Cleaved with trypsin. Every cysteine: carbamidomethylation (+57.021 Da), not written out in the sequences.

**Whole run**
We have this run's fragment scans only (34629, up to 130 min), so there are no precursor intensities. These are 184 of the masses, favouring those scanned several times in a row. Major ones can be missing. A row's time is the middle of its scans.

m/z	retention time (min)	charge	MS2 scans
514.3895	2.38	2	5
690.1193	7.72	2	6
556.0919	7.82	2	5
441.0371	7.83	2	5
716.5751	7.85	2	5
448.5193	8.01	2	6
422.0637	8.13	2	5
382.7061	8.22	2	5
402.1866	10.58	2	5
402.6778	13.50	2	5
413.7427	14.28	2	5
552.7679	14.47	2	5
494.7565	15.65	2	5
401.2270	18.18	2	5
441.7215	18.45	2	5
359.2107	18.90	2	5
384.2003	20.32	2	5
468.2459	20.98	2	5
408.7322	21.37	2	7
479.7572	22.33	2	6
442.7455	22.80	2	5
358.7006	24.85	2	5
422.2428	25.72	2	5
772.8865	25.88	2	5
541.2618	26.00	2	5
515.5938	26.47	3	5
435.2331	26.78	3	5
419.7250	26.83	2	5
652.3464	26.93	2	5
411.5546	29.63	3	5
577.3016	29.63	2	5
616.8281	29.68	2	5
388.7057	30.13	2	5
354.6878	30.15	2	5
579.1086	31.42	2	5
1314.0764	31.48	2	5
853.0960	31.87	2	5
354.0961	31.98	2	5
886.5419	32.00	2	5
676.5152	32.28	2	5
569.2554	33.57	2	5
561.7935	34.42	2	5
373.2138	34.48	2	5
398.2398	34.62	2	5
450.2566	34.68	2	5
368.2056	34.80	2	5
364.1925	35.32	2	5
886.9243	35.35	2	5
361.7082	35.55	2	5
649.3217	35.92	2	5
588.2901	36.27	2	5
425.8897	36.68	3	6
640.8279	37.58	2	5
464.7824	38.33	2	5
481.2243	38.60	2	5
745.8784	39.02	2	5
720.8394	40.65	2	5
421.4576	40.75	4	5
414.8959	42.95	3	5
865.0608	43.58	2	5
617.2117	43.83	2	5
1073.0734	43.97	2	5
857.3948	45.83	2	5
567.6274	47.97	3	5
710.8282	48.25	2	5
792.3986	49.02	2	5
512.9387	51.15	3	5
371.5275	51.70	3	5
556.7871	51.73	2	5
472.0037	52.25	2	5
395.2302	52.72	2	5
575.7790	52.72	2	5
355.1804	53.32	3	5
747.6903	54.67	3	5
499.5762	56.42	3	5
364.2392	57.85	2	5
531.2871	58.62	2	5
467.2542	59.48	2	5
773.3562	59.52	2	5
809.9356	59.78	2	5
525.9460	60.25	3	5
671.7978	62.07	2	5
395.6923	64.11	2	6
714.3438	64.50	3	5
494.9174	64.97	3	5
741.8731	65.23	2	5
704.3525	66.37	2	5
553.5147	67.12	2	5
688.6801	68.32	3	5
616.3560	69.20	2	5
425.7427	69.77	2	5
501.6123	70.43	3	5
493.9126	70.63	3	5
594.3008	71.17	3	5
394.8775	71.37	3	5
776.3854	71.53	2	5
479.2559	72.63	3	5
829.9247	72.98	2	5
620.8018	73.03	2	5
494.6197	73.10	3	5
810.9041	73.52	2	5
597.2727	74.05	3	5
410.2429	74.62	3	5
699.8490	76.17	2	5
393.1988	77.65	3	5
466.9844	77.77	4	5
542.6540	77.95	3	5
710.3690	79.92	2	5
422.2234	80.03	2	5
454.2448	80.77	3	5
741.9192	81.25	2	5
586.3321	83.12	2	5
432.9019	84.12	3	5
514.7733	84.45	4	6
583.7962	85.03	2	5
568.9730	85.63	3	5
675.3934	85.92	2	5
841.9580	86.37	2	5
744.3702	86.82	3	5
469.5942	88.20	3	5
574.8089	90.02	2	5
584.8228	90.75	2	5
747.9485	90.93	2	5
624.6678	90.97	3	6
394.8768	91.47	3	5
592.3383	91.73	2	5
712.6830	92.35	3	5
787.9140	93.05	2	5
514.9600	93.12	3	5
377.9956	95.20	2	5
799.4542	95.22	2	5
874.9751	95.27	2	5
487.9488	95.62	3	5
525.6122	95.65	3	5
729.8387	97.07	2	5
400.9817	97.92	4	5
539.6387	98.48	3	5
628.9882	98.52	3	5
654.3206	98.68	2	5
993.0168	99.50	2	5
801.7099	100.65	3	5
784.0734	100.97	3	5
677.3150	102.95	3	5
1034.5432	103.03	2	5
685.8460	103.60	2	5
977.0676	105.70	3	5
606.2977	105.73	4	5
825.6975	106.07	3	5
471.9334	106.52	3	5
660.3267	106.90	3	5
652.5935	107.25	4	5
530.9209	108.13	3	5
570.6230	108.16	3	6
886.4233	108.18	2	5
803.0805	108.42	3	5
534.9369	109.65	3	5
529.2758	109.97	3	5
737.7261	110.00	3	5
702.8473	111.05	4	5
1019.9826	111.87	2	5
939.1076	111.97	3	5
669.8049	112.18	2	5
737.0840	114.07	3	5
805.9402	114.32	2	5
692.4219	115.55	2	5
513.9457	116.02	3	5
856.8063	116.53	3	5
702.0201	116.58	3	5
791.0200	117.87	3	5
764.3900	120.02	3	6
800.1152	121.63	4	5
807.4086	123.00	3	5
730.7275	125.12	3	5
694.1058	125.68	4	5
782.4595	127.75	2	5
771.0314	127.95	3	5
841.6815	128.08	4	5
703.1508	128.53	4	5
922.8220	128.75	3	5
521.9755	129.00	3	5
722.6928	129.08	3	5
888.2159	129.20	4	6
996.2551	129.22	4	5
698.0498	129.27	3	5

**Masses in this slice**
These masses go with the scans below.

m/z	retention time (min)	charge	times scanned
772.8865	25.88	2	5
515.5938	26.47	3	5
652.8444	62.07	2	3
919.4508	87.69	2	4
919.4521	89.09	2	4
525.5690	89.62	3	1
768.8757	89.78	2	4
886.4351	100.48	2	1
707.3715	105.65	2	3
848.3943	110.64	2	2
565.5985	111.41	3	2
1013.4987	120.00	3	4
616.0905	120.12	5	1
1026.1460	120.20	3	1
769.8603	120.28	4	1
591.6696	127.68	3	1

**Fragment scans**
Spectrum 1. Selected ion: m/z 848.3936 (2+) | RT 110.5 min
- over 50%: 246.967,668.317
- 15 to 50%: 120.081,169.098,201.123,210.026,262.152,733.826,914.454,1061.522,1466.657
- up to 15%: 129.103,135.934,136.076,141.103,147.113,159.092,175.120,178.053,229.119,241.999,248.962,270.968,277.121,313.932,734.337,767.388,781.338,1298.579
Interpretation: FEEDLFFVPHGDSR via the M+1 peak - 99%
Assigned peaks:
* 668.317 = y6
* 1061.522 = y9
* 262.152 = y2
* 120.081 = F immonium
* 914.454 = y8
* 767.388 = y7
* 277.121 = b2
* 175.120 = y1
* 781.338 = b6

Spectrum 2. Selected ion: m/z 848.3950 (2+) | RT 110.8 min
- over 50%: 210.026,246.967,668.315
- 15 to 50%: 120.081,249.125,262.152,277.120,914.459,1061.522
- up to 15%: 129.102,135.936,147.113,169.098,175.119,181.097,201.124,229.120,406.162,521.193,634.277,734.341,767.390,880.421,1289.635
Interpretation: FEEDLFFVPHGDSR via the M+1 peak - 99%
Assigned peaks:
* 668.315 = y6
* 1061.522 = y9
* 914.459 = y8
* 120.081 = F immonium
* 262.152 = y2
* 277.120 = b2
* 249.125 = a2
* 521.193 = b4
* 229.120 = int(DL)
* 767.390 = y7
* 406.162 = b3
* 175.119 = y1
* 1289.635 = y11
* 634.277 = b5
* 201.124 = int(DL-CO)

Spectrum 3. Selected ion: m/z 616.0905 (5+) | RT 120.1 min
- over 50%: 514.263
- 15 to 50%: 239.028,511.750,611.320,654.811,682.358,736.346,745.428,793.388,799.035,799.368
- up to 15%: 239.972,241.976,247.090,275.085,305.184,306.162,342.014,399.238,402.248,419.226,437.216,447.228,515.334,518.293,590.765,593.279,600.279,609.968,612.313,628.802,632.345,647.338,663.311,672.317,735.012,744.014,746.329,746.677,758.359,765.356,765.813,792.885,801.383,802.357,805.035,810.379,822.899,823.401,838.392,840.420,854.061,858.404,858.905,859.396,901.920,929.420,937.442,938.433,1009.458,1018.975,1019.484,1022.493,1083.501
Interpretation: RLEDPATGAEYASMLYPIVNAEEVNTGK with a calcium ion in place of two protons (+37.947 Da); the site is not settled - 90%
Assigned peaks:
* 514.263 = b4
* 654.811 = y12++
* 736.346 = y13++
* 611.320 = b5
* 682.358 = b6
* 793.388 = y14++ isotope
* 511.750 = b10-H2O++
* 647.338 = y6
* 901.920 = y16++
* 1019.484 = y18++ isotope
* 593.279 = b11-H2O++
* 306.162 = b5++
* 823.401 = b8-NH3
* 792.885 = y14++
* 672.317 = b13-H2O++
* 937.442 = y17++
* 399.238 = b3
* 628.802 = b12-H2O++
* 305.184 = y3
* 1018.975 = y18++
* 1022.493 = b10-H2O
* 419.226 = y4
* 858.905 = y15++ isotope
* 840.420 = b8
* 518.293 = y5
* 1083.501 = y19++
* 858.404 = y15++
* 447.228 = b9-H2O++

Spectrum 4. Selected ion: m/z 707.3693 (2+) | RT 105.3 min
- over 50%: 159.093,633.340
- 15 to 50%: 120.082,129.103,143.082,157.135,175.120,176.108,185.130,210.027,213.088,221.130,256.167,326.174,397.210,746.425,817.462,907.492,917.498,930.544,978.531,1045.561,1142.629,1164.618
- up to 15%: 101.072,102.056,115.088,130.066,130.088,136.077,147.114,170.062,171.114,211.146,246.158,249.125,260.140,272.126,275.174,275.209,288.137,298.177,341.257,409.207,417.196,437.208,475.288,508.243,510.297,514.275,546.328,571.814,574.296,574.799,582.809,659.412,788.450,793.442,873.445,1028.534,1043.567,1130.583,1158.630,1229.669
Interpretation: AAEPDIAIPVFDR - 99%
Assigned peaks:
* 633.340 = y5
* 817.462 = y7
* 1142.629 = y10
* 397.210 = int(PDIA)
* 143.082 = b2
* 120.082 = F immonium
* 746.425 = y6
* 175.120 = y1
* 930.544 = y8
* 326.174 = int(PDI)
* 510.297 = int(PDIAI)
* 115.088 = a2
* 102.056 = E immonium
* 571.814 = y10++
* 272.126 = b3
Another precursor seems to contribute: LAAIQEELASLGAK (2+, m/z 707.40): y1 147.114, b2 185.130, b3 256.167, y3 275.174, y5 475.288, y6 546.328, y7 659.412, y9 917.498, y10 1045.561

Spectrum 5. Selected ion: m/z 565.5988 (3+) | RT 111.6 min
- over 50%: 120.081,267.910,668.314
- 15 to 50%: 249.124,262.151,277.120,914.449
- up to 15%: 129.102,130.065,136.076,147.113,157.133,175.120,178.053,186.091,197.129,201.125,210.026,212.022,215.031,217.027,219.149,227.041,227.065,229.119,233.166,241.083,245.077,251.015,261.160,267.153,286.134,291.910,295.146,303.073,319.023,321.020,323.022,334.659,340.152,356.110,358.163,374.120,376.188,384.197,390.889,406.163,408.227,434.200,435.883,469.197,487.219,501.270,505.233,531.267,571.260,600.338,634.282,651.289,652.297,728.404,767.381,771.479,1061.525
Interpretation: FEEDLFFVPHGDSR - 99%
Assigned peaks:
* 120.081 = F immonium
* 668.314 = y6
* 249.124 = a2
* 262.151 = y2
* 277.120 = b2
* 914.449 = y8
* 334.659 = y6++
* 767.381 = y7
* 245.077 = int(ED)
* 358.163 = int(EDL)
* 295.146 = int(FF)
* 376.188 = int(DLF)
* 1061.525 = y9
* 286.134 = y5++
* 434.200 = y4
* 531.267 = y9++
* 201.125 = int(DL-CO)
* 175.120 = y1
* 505.233 = int(EDLF)
* 229.119 = int(DL)
* 261.160 = int(LF)
* 406.163 = b3
* 571.260 = y5
* 340.152 = int(EDL-H2O)
* 384.197 = y7++
* 197.129 = int(VP)
* 356.110 = int(EED-H2O)
* 634.282 = b5
* 233.166 = int(LF-CO)
* 374.120 = int(EED)
* 267.153 = int(FF-CO)
* 651.289 = y6-NH3

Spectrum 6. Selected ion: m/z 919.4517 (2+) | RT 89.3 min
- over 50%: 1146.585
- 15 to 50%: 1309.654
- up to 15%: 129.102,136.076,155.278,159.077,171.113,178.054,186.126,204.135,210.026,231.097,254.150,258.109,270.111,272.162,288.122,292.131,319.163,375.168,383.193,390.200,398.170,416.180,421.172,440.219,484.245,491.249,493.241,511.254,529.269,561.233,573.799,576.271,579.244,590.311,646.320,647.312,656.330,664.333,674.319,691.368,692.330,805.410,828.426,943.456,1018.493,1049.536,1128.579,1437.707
Interpretation: IGTEGAYPPFNTVTADGK - 99%
Assigned peaks:
* 1146.585 = y11
* 1309.654 = y12
* 674.319 = b7-H2O
* 511.254 = b6-H2O
* 1049.536 = y10
* 1437.707 = y14
* 573.799 = y11++
* 646.320 = y12-H2O++
* 491.249 = y5
* 1128.579 = y11-H2O
* 664.333 = a7
* 383.193 = b4-H2O
* 529.269 = b6
* 204.135 = y2
* 136.076 = Y immonium
* 258.109 = int(EGA)
* 272.162 = b3
* 270.111 = int(GTE-H2O)
* 288.122 = int(GTE)
* 692.330 = b7
* 319.163 = y3
* 292.131 = int(GAY)
* 254.150 = b3-H2O
* 159.077 = int(GT)
* 805.410 = y8
* 440.219 = b5-H2O
* 390.200 = y4
* 421.172 = int(EGAY)
* 691.368 = y7
* 171.113 = b2
* 231.097 = int(TE)
* 590.311 = y6
* 129.102 = y1-H2O
* 186.126 = y2-H2O

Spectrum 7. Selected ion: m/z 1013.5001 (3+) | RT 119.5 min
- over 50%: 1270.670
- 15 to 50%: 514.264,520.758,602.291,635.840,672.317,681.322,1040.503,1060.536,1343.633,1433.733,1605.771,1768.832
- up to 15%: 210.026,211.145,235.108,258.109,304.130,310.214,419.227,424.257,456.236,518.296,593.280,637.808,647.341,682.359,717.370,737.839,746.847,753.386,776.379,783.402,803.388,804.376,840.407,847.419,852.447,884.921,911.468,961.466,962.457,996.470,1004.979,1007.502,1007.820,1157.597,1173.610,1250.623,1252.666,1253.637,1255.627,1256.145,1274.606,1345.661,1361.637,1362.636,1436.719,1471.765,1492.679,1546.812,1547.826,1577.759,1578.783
Relative to scan 3, the neutral mass is about 37.94 Da lighter. Recurring here: scan 3's b4, b6, y4, y5 and y6. Moved by the same mass, divided by the ion's charge: that scan's y12++ to 635.840, y13++ to 717.370.
Interpretation: RLEDPATGAEYASMLYPIVNAEEVNTGK - 99%
Assigned peaks:
* 1270.670 = y12
* 672.317 = b13-H2O++
* 1040.503 = b10
* 1433.733 = y13
* 602.291 = b11++
* 635.840 = y12++
* 1343.633 = b13-H2O
* 1768.832 = b16
* 681.322 = b13++
* 520.758 = b10++
* 1060.536 = y10
* 514.264 = b4
* 1605.771 = b15
* 1492.679 = b14
* 637.808 = b12++
* 737.839 = b14-H2O++
* 961.466 = y9
* 1274.606 = b12
* 911.468 = b9
* 783.402 = b7
* 717.370 = y13++
* 1362.636 = b13 isotope
* 211.145 = int(PI)
* 1361.637 = b13
* 1547.826 = y14 isotope
* 682.359 = b6
* 776.379 = y7
* 647.341 = y6
* 803.388 = b15++
* 419.227 = y4
* 1546.812 = y14
* 1253.637 = y12-NH3
* 847.419 = y8
* 456.236 = b9++
* 258.109 = int(GAE)
* 1173.610 = y11
* 1007.502 = p-H2O+++
* 518.296 = y5
* 1252.666 = y12-H2O
* 1007.820 = p-NH3+++
* 235.108 = int(YA)
* 884.921 = b16++
* 424.257 = int(PIVN)
* 746.847 = b14++
* 310.214 = int(PIV)
* 593.280 = b11-H2O++

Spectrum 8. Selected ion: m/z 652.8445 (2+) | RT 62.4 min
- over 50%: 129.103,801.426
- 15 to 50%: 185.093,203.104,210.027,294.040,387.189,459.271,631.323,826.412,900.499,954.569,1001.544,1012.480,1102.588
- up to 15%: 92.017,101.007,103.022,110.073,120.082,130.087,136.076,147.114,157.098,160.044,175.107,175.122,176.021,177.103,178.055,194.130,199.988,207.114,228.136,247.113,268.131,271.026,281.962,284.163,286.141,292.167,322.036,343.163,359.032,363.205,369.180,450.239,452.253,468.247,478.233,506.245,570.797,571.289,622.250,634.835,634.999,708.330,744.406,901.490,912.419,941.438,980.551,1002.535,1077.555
Interpretation: TTTTVGLGDGLNR - 99%
Assigned peaks:
* 801.426 = y8
* 631.323 = y6
* 900.499 = y9
* 459.271 = y4
* 203.104 = b2
* 1001.544 = y10
* 387.189 = b4-H2O
* 185.093 = b2-H2O
* 1102.588 = y11
* 286.141 = b3-H2O
* 744.406 = y7
* 175.107 = a2
* 175.122 = y1
* 343.163 = int(GLGD)
* 228.136 = int(GLG)

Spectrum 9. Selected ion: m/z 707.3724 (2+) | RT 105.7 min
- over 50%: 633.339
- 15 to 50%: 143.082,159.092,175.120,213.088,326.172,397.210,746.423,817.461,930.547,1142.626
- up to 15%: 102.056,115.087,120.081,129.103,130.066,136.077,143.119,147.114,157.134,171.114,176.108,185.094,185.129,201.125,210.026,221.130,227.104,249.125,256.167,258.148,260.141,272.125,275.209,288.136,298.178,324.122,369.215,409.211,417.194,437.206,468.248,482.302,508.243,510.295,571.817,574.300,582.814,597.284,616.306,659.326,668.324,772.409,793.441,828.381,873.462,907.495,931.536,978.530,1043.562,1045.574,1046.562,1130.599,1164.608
Same precursor as scan 4 and at about the same time. Recurring here: scan 4's b3, y1, y5, y6, y7, y8, y10 and y10++.
Interpretation: AAEPDIAIPVFDR - 99%
Assigned peaks:
* 633.339 = y5
* 817.461 = y7
* 1142.626 = y10
* 143.082 = b2
* 397.210 = int(PDIA)
* 213.088 = int(PD)
* 746.423 = y6
* 930.547 = y8
* 326.172 = int(PDI)
* 175.120 = y1
* 115.087 = a2
* 1045.574 = y9
* 120.081 = F immonium
* 102.056 = E immonium
* 272.125 = b3
* 510.295 = int(PDIAI)
* 571.817 = y10++
* 185.129 = int(IA)
* 668.324 = b7
* 185.094 = int(PD-CO)
* 616.306 = y5-NH3
* 227.104 = int(EP)
* 157.134 = int(IA-CO)

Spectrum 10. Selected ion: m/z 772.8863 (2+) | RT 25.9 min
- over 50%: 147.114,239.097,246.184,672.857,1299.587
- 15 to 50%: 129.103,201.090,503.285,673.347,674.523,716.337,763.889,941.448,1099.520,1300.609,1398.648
Interpretation: AESTGRNPQTGAEVK - 99%
Assigned peaks:
* 1299.587 = b13
* 246.184 = y2
* 672.857 = y13++
* 147.114 = y1
* 716.337 = b7
* 763.889 = p-H2O++
* 1398.648 = b14
* 129.103 = y1-H2O
* 941.448 = b9
* 1099.520 = b11
* 503.285 = y5
* 201.090 = b2

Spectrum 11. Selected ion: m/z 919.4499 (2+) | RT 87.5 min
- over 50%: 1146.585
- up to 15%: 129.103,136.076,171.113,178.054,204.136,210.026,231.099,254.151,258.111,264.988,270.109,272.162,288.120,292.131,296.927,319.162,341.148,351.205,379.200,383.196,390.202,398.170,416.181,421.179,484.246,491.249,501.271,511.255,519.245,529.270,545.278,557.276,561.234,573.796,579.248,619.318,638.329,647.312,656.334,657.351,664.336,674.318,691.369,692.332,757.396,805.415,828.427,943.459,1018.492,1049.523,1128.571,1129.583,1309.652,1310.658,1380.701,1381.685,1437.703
The same precursor as scan 6, but 2 min earlier. Shared peaks include scan 6's y5, y7, y8, y10, y11, y11++, y12 and y14.
Interpretation: IGTEGAYPPFNTVTADGK - 99%
Assigned peaks:
* 1146.585 = y11
* 674.318 = b7-H2O
* 1310.658 = y12 isotope
* 1309.652 = y12
* 1049.523 = y10
* 573.796 = y11++
* 511.255 = b6-H2O
* 1129.583 = y11-H2O isotope
* 1128.571 = y11-H2O
* 491.249 = y5
* 664.336 = a7
* 1437.703 = y14
* 390.202 = y4
* 692.332 = b7
* 136.076 = Y immonium
* 204.136 = y2
* 254.151 = b3-H2O
* 529.270 = b6
* 501.271 = a6
* 319.162 = y3
* 805.415 = y8
* 691.369 = y7
* 557.276 = int(PPFNT)
* 383.196 = b4-H2O
* 270.109 = int(GTE-H2O)
* 292.131 = int(GAY)
* 1380.701 = y13
* 129.103 = y1-H2O
* 272.162 = b3
* 288.120 = int(GTE)
* 258.111 = int(EGA)
* 171.113 = b2
* 231.099 = int(TE)

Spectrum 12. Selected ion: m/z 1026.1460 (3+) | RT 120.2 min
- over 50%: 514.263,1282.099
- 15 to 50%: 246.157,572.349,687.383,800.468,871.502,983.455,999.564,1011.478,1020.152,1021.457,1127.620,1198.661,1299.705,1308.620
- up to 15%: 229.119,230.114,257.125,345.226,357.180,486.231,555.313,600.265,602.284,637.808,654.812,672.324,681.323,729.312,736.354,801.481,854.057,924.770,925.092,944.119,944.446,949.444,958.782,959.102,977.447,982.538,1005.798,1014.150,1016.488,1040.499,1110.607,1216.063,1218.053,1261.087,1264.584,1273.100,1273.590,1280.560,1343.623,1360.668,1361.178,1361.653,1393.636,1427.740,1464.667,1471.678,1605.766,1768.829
Interpretation: RLEDPATGAEYASMLYPIVNAEEVNTGK + a calcium ion in place of two protons (+37.947 Da) (site open) - 40%
Assigned peaks:
* 514.263 = b4
* 1282.099 = y24++
* 1020.152 = p-H2O+++
* 1308.620 = y12
* 1040.499 = b10
* 1273.590 = y24-NH3++
* 672.324 = b13-H2O++
* 736.354 = y13++
* 681.323 = b13++
* 1361.653 = b13
* 654.812 = y12++
* 602.284 = b11++
* 637.808 = b12++
* 1471.678 = y13
* 1768.829 = b16
* 1343.623 = b13-H2O
* 1273.100 = y24-H2O++
* 1605.766 = b15
* 230.114 = int(ATG)

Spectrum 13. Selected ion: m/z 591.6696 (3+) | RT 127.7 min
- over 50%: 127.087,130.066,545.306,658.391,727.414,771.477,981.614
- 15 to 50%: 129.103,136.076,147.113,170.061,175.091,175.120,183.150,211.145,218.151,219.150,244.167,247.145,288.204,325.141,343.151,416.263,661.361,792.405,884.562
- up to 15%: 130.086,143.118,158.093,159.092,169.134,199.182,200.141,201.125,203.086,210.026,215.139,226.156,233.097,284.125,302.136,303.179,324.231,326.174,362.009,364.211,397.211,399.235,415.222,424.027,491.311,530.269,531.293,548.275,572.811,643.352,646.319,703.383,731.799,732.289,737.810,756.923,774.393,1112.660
Interpretation: FVAETLMPLILELQR - 99%
Assigned peaks:
* 658.391 = y5
* 981.614 = y8
* 771.477 = y6
* 545.306 = y4
* 219.150 = a2
* 416.263 = y3
* 175.120 = y1
* 183.150 = int(PL-CO)
* 211.145 = int(PL)
* 661.361 = b6
* 884.562 = y7
* 247.145 = b2
* 792.405 = b7
* 643.352 = b6-H2O
* 215.139 = int(TL)
* 158.093 = y1-NH3
* 302.136 = int(AET)
* 774.393 = b7-H2O
* 491.311 = y8++
* 303.179 = y2
* 324.231 = int(PLI)
* 284.125 = int(AET-H2O)
* 399.235 = y3-NH3
* 530.269 = b5-H2O
* 548.275 = b5
* 1112.660 = y9
* 415.222 = int(AETL)

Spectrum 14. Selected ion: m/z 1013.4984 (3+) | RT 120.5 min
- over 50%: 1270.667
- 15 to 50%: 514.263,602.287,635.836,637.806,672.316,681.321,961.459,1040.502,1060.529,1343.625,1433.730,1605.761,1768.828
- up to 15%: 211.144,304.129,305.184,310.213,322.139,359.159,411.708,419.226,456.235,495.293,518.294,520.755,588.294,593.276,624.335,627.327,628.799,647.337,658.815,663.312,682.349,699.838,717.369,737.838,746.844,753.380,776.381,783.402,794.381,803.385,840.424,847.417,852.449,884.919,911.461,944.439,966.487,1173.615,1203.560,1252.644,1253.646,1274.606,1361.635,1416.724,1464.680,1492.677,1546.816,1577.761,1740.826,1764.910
The same precursor as scan 7. The peaks in common include that scan's y9, y10, y11, y12, y12++, y13, y13++ and y14.
Interpretation: RLEDPATGAEYASMLYPIVNAEEVNTGK - 99%
Assigned peaks:
* 1270.667 = y12
* 672.316 = b13-H2O++
* 1040.502 = b10
* 1433.730 = y13
* 635.836 = y12++
* 681.321 = b13++
* 1343.625 = b13-H2O
* 1768.828 = b16
* 961.459 = y9
* 637.806 = b12++
* 514.263 = b4
* 1605.761 = b15
* 1060.529 = y10
* 602.287 = b11++
* 1492.677 = b14
* 520.755 = b10++
* 717.369 = y13++
* 737.838 = b14-H2O++
* 1361.635 = b13
* 1546.816 = y14
* 911.461 = b9
* 304.129 = int(YAS-H2O)
* 682.349 = b6
* 847.417 = y8
* 419.226 = y4
* 1253.646 = y12-NH3
* 211.144 = int(PI)
* 1274.606 = b12
* 456.235 = b9++
* 647.337 = y6
* 1740.826 = a16
* 803.385 = b15++
* 1203.560 = b11
* 776.381 = y7
* 518.294 = y5
* 783.402 = b7
* 1173.615 = y11
* 1577.761 = a15
* 884.919 = b16++
* 310.213 = int(PIV)
* 746.844 = b14++
* 411.708 = b8-H2O++
* 840.424 = b8
* 593.276 = b11-H2O++
* 1464.680 = a14
* 944.439 = y9-NH3
* 305.184 = y3
* 495.293 = int(PIVNA)
* 628.799 = b12-H2O++
* 794.381 = b15-H2O++
* 627.327 = y12-NH3++
* 359.159 = int(TGAE)
* 322.139 = int(YAS)
* 624.335 = int(PIVNAE)

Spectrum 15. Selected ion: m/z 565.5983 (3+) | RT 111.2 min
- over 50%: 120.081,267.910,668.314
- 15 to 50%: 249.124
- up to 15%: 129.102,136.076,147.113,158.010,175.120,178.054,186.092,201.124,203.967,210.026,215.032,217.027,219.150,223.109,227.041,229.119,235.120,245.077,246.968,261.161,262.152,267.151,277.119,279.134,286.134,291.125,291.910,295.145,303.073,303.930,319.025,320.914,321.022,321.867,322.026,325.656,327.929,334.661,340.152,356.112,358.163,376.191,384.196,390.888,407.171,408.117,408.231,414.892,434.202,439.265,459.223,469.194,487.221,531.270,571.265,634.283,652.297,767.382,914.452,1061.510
The same precursor as scan 5 and at about the same time. The peaks in common include scan 5's y5, y5++, y6, y6++, y7, y7++, y8 and y9++.
Interpretation: FEEDLFFVPHGDSR - 99%
Assigned peaks:
* 120.081 = F immonium
* 668.314 = y6
* 249.124 = a2
* 262.152 = y2
* 334.661 = y6++
* 277.119 = b2
* 914.452 = y8
* 767.382 = y7
* 295.145 = int(FF)
* 245.077 = int(ED)
* 286.134 = y5++
* 376.191 = int(DLF)
* 175.120 = y1
* 358.163 = int(EDL)
* 434.202 = y4
* 201.124 = int(DL-CO)
* 235.120 = int(PH)
* 267.151 = int(FF-CO)
* 571.265 = y5
* 384.196 = y7++
* 408.231 = int(LFF)
* 325.656 = y6-H2O++
* 261.161 = int(LF)
* 229.119 = int(DL)
* 407.171 = int(PHGD)
* 340.152 = int(EDL-H2O)
* 531.270 = y9++

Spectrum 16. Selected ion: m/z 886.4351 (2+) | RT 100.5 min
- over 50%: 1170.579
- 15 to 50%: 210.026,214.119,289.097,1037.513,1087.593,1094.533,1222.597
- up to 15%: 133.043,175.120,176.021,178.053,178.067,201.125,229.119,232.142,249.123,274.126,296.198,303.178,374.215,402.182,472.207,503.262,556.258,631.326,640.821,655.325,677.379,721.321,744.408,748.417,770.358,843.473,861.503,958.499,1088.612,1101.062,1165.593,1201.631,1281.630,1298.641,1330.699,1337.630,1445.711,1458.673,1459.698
Interpretation: ISLCQPDDVLQEAAGR - 99%
Assigned peaks:
* 1170.579 = y11
* 175.120 = y1
* 1298.641 = y12
* 201.125 = b2
* 744.408 = y7
* 402.182 = int(LCQ)
* 503.262 = y5
* 296.198 = b3-H2O
* 958.499 = y9
* 640.821 = y12-H2O++
* 631.326 = y6
* 843.473 = y8
* 133.043 = C(cam) immonium
* 1458.673 = y13
* 303.178 = y3
* 721.321 = y13-NH3++
* 374.215 = y4
* 232.142 = y2
Another precursor seems to contribute: GEFTDGAGPGIDVYSMR (2+, m/z 886.40): y4 556.258, y5 655.325, y6 770.358, y9 1037.513, y10 1094.533, y12 1222.597, y13 1337.630

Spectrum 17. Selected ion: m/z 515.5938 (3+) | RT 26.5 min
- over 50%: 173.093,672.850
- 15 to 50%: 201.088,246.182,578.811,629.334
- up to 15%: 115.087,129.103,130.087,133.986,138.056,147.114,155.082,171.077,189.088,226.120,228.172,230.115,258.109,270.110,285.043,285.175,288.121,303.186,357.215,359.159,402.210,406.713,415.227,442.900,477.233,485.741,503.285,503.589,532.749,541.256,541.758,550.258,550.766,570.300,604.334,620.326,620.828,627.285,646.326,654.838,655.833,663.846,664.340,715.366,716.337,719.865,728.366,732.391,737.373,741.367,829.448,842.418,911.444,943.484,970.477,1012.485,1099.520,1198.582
Same neutral mass as scan 10, in a different charge state. The peaks in common include that scan's b2, b7, b11, y1, y2, y5 and y13++.
Interpretation: AESTGRNPQTGAEVK - 99%
Assigned peaks:
* 672.850 = y13++
* 173.093 = a2
* 201.088 = b2
* 578.811 = y11++
* 629.334 = y12++
* 246.182 = y2
* 604.334 = y6
* 147.114 = y1
* 1099.520 = b11
* 664.340 = y13-NH3++
* 663.846 = y13-H2O++
* 503.285 = y5
* 129.103 = y1-H2O
* 415.227 = y8++
* 737.373 = y14++
* 716.337 = b7
* 728.366 = y14-H2O++
* 130.087 = y1-NH3
* 288.121 = b3
* 829.448 = y8
* 550.258 = b11++
* 359.159 = int(TGAE)
* 570.300 = y11-NH3++
* 406.713 = y8-NH3++
* 943.484 = y9
* 402.210 = int(STGR)
* 189.088 = int(ST)
* 258.109 = int(GAE)
* 541.758 = b11-H2O++ isotope
* 620.828 = y12-H2O++ isotope
* 715.366 = y7-NH3
* 226.120 = int(PQ)
* 620.326 = y12-H2O++
* 732.391 = y7
* 171.077 = int(ST-H2O)
* 230.115 = int(QT)
* 541.256 = b11-H2O++
* 228.172 = y2-H2O
* 270.110 = b3-H2O
* 357.215 = y3-H2O

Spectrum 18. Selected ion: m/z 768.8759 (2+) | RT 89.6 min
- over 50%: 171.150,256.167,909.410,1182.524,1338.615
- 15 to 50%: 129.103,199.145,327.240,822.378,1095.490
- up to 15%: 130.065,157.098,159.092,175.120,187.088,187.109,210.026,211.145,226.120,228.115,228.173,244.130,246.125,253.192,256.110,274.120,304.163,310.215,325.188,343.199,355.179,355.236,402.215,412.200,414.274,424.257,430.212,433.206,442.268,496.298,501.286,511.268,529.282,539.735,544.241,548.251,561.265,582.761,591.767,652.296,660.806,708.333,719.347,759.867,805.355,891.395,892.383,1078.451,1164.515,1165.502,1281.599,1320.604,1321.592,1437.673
Interpretation: VVGVSWSNFQEER - 99%
Assigned peaks:
* 1182.524 = y9
* 256.167 = b3
* 171.150 = a2
* 1338.615 = y11
* 909.410 = y7
* 199.145 = b2
* 1095.490 = y8
* 327.240 = a4
* 822.378 = y6
* 129.103 = int(VG-CO)
* 175.120 = y1
* 708.333 = y5
* 561.265 = y4
* 304.163 = y2
* 159.092 = W immonium
* 274.120 = int(SW)
* 244.130 = int(GVS)
* 157.098 = int(VG)
* 1281.599 = y10
* 433.206 = y3
* 355.236 = b4
* 1164.515 = y9-H2O
* 343.199 = int(VGVS)
* 246.125 = int(SW-CO)
* 1165.502 = y9-NH3
* 892.383 = y7-NH3
* 187.109 = int(VS)
* 1321.592 = y11-NH3
* 442.268 = b5
* 424.257 = b5-H2O
* 1320.604 = y11-H2O
* 539.735 = y8-NH3++
* 660.806 = y11-H2O++
* 591.767 = y9++
* 548.251 = y8++
* 582.761 = y9-H2O++
* 891.395 = y7-H2O
* 759.867 = p-H2O++
* 256.110 = int(SW-H2O)
* 226.120 = int(GVS-H2O)
* 719.347 = y12++
* 1437.673 = y12
* 414.274 = a5
* 544.241 = y4-NH3
* 228.173 = a3
* 430.212 = int(GVSW)
* 805.355 = y6-NH3

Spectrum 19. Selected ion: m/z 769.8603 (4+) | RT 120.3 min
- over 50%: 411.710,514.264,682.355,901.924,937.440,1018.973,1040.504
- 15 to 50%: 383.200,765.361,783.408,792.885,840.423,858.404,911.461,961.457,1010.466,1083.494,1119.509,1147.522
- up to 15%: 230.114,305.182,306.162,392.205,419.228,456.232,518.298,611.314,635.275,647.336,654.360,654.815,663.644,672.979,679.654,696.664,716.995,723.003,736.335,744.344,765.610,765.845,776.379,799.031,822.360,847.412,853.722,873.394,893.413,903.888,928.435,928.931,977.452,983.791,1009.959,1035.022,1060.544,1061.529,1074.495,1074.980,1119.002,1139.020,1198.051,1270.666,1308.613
Same neutral mass and time as scan 3, whose y12++, y13++, y14++, y15++, y16++, y17++, y18++ and y19++ are here too. So this is probably the same peptide, although on its own this scan gives no match.
Interpretation: unidentified

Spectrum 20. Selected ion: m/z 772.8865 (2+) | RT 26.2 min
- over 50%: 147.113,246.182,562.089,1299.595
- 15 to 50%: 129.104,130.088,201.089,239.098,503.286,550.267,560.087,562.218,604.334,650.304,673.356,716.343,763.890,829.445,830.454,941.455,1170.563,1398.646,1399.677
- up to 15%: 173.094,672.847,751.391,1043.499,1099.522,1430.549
Same precursor as scan 10 and at about the same time. The peaks in common include that scan's b9, b11, b13, b14, y1, y2, y5 and y13++.
Interpretation: AESTGRNPQTGAEVK - 99%
Assigned peaks:
* 1299.595 = b13
* 246.182 = y2
* 147.113 = y1
* 650.304 = b13++
* 129.104 = y1-H2O
* 716.343 = b7
* 201.089 = b2
* 763.890 = p-H2O++
* 941.455 = b9
* 1398.646 = b14
* 550.267 = b11++
* 1170.563 = b12
* 130.088 = y1-NH3
* 829.445 = y8
* 604.334 = y6
* 503.286 = y5
* 672.847 = y13++
* 1099.522 = b11
* 173.094 = a2

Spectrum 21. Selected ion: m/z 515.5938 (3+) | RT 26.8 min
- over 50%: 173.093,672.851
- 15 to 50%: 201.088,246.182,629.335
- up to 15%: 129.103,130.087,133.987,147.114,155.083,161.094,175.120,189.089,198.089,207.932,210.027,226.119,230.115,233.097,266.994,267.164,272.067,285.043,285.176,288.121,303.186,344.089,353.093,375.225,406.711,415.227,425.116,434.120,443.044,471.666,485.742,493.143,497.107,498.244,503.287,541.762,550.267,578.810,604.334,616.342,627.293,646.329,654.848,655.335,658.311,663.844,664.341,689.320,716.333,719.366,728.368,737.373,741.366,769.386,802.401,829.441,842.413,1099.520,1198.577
Same precursor as scan 17 and at about the same time. Shared peaks include that scan's y5, y6, y8, y8++, y11++, y12++, y13++ and y14++.
Interpretation: AESTGRNPQTGAEVK - 99%
Assigned peaks:
* 672.851 = y13++
* 173.093 = a2
* 201.088 = b2
* 629.335 = y12++
* 246.182 = y2
* 578.810 = y11++
* 604.334 = y6
* 664.341 = y13-NH3++
* 1099.520 = b11
* 147.114 = y1
* 129.103 = y1-H2O
* 503.287 = y5
* 663.844 = y13-H2O++
* 737.373 = y14++
* 415.227 = y8++
* 716.333 = b7
* 130.087 = y1-NH3
* 728.368 = y14-H2O++
* 230.115 = int(QT)
* 829.441 = y8
* 406.711 = y8-NH3++
* 550.267 = b11++
* 375.225 = y3
* 226.119 = int(PQ)
* 161.094 = int(ST-CO)
* 189.089 = int(ST)
* 288.121 = b3

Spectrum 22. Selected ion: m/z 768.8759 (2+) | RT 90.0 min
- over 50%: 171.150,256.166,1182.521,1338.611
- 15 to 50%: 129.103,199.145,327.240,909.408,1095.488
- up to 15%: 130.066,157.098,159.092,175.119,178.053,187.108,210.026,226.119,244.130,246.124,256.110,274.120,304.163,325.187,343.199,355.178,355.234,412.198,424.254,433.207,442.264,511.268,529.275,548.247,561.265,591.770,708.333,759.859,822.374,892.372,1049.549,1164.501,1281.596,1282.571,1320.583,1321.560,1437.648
The same precursor as scan 18 and at about the same time. The peaks in common include scan 18's y5, y6, y7, y8, y8++, y9, y10 and y11.
Interpretation: VVGVSWSNFQEER - 99%
Assigned peaks:
* 1182.521 = y9
* 256.166 = b3
* 171.150 = a2
* 1338.611 = y11
* 909.408 = y7
* 1095.488 = y8
* 199.145 = b2
* 327.240 = a4
* 129.103 = int(VG-CO)
* 822.374 = y6
* 175.119 = y1
* 304.163 = y2
* 561.265 = y4
* 159.092 = W immonium
* 433.207 = y3
* 244.130 = int(GVS)
* 274.120 = int(SW)
* 708.333 = y5
* 1281.596 = y10
* 157.098 = int(VG)
* 355.234 = b4
* 246.124 = int(SW-CO)
* 1164.501 = y9-H2O
* 343.199 = int(VGVS)
* 187.108 = int(VS)
* 548.247 = y8++
* 442.264 = b5
* 226.119 = int(GVS-H2O)
* 256.110 = int(SW-H2O)
* 424.254 = b5-H2O

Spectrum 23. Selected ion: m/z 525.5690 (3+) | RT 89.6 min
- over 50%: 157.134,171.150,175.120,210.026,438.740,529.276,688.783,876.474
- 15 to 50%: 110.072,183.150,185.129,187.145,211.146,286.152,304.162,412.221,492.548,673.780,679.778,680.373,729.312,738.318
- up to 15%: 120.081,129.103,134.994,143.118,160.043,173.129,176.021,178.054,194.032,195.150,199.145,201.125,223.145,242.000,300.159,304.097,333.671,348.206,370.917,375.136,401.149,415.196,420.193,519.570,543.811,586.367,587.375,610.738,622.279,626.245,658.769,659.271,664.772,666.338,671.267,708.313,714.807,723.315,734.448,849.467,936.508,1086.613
Interpretation: VVGVSWSNFQEER and a calcium ion in place of two protons (+37.947 Da), position not fixed by the fragments - 30%
Assigned peaks:
* 688.783 = y11++
* 171.150 = a2
* 175.120 = y1
* 738.318 = y12++
* 679.778 = y11-H2O++
* 286.152 = y2-H2O
* 729.312 = y12-H2O++
* 492.548 = y12+++
* 304.162 = y2
* 199.145 = b2
* 120.081 = F immonium
* 519.570 = p-H2O+++
* 610.738 = y9++

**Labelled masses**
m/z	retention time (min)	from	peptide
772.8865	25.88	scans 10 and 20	AESTGRNPQTGAEVK
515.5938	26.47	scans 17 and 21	AESTGRNPQTGAEVK
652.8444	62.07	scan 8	TTTTVGLGDGLNR
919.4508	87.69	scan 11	IGTEGAYPPFNTVTADGK
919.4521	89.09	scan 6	IGTEGAYPPFNTVTADGK
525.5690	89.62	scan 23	VVGVSWSNFQEER + a calcium ion in place of two protons (+37.947 Da) (site open) (only a guess)
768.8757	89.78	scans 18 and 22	VVGVSWSNFQEER
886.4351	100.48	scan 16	ISLCQPDDVLQEAAGR
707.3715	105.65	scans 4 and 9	AAEPDIAIPVFDR
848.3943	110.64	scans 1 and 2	FEEDLFFVPHGDSR via the M+1 peak
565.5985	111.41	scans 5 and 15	FEEDLFFVPHGDSR
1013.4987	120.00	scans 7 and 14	RLEDPATGAEYASMLYPIVNAEEVNTGK
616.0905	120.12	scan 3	RLEDPATGAEYASMLYPIVNAEEVNTGK, carrying a calcium ion in place of two protons (+37.947 Da) at an undetermined site
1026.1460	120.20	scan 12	RLEDPATGAEYASMLYPIVNAEEVNTGK, carrying a calcium ion in place of two protons (+37.947 Da) at an undetermined site (only a guess)
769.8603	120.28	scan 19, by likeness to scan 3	RLEDPATGAEYASMLYPIVNAEEVNTGK with a calcium ion in place of two protons (+37.947 Da); the site is not settled
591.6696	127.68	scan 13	FVAETLMPLILELQR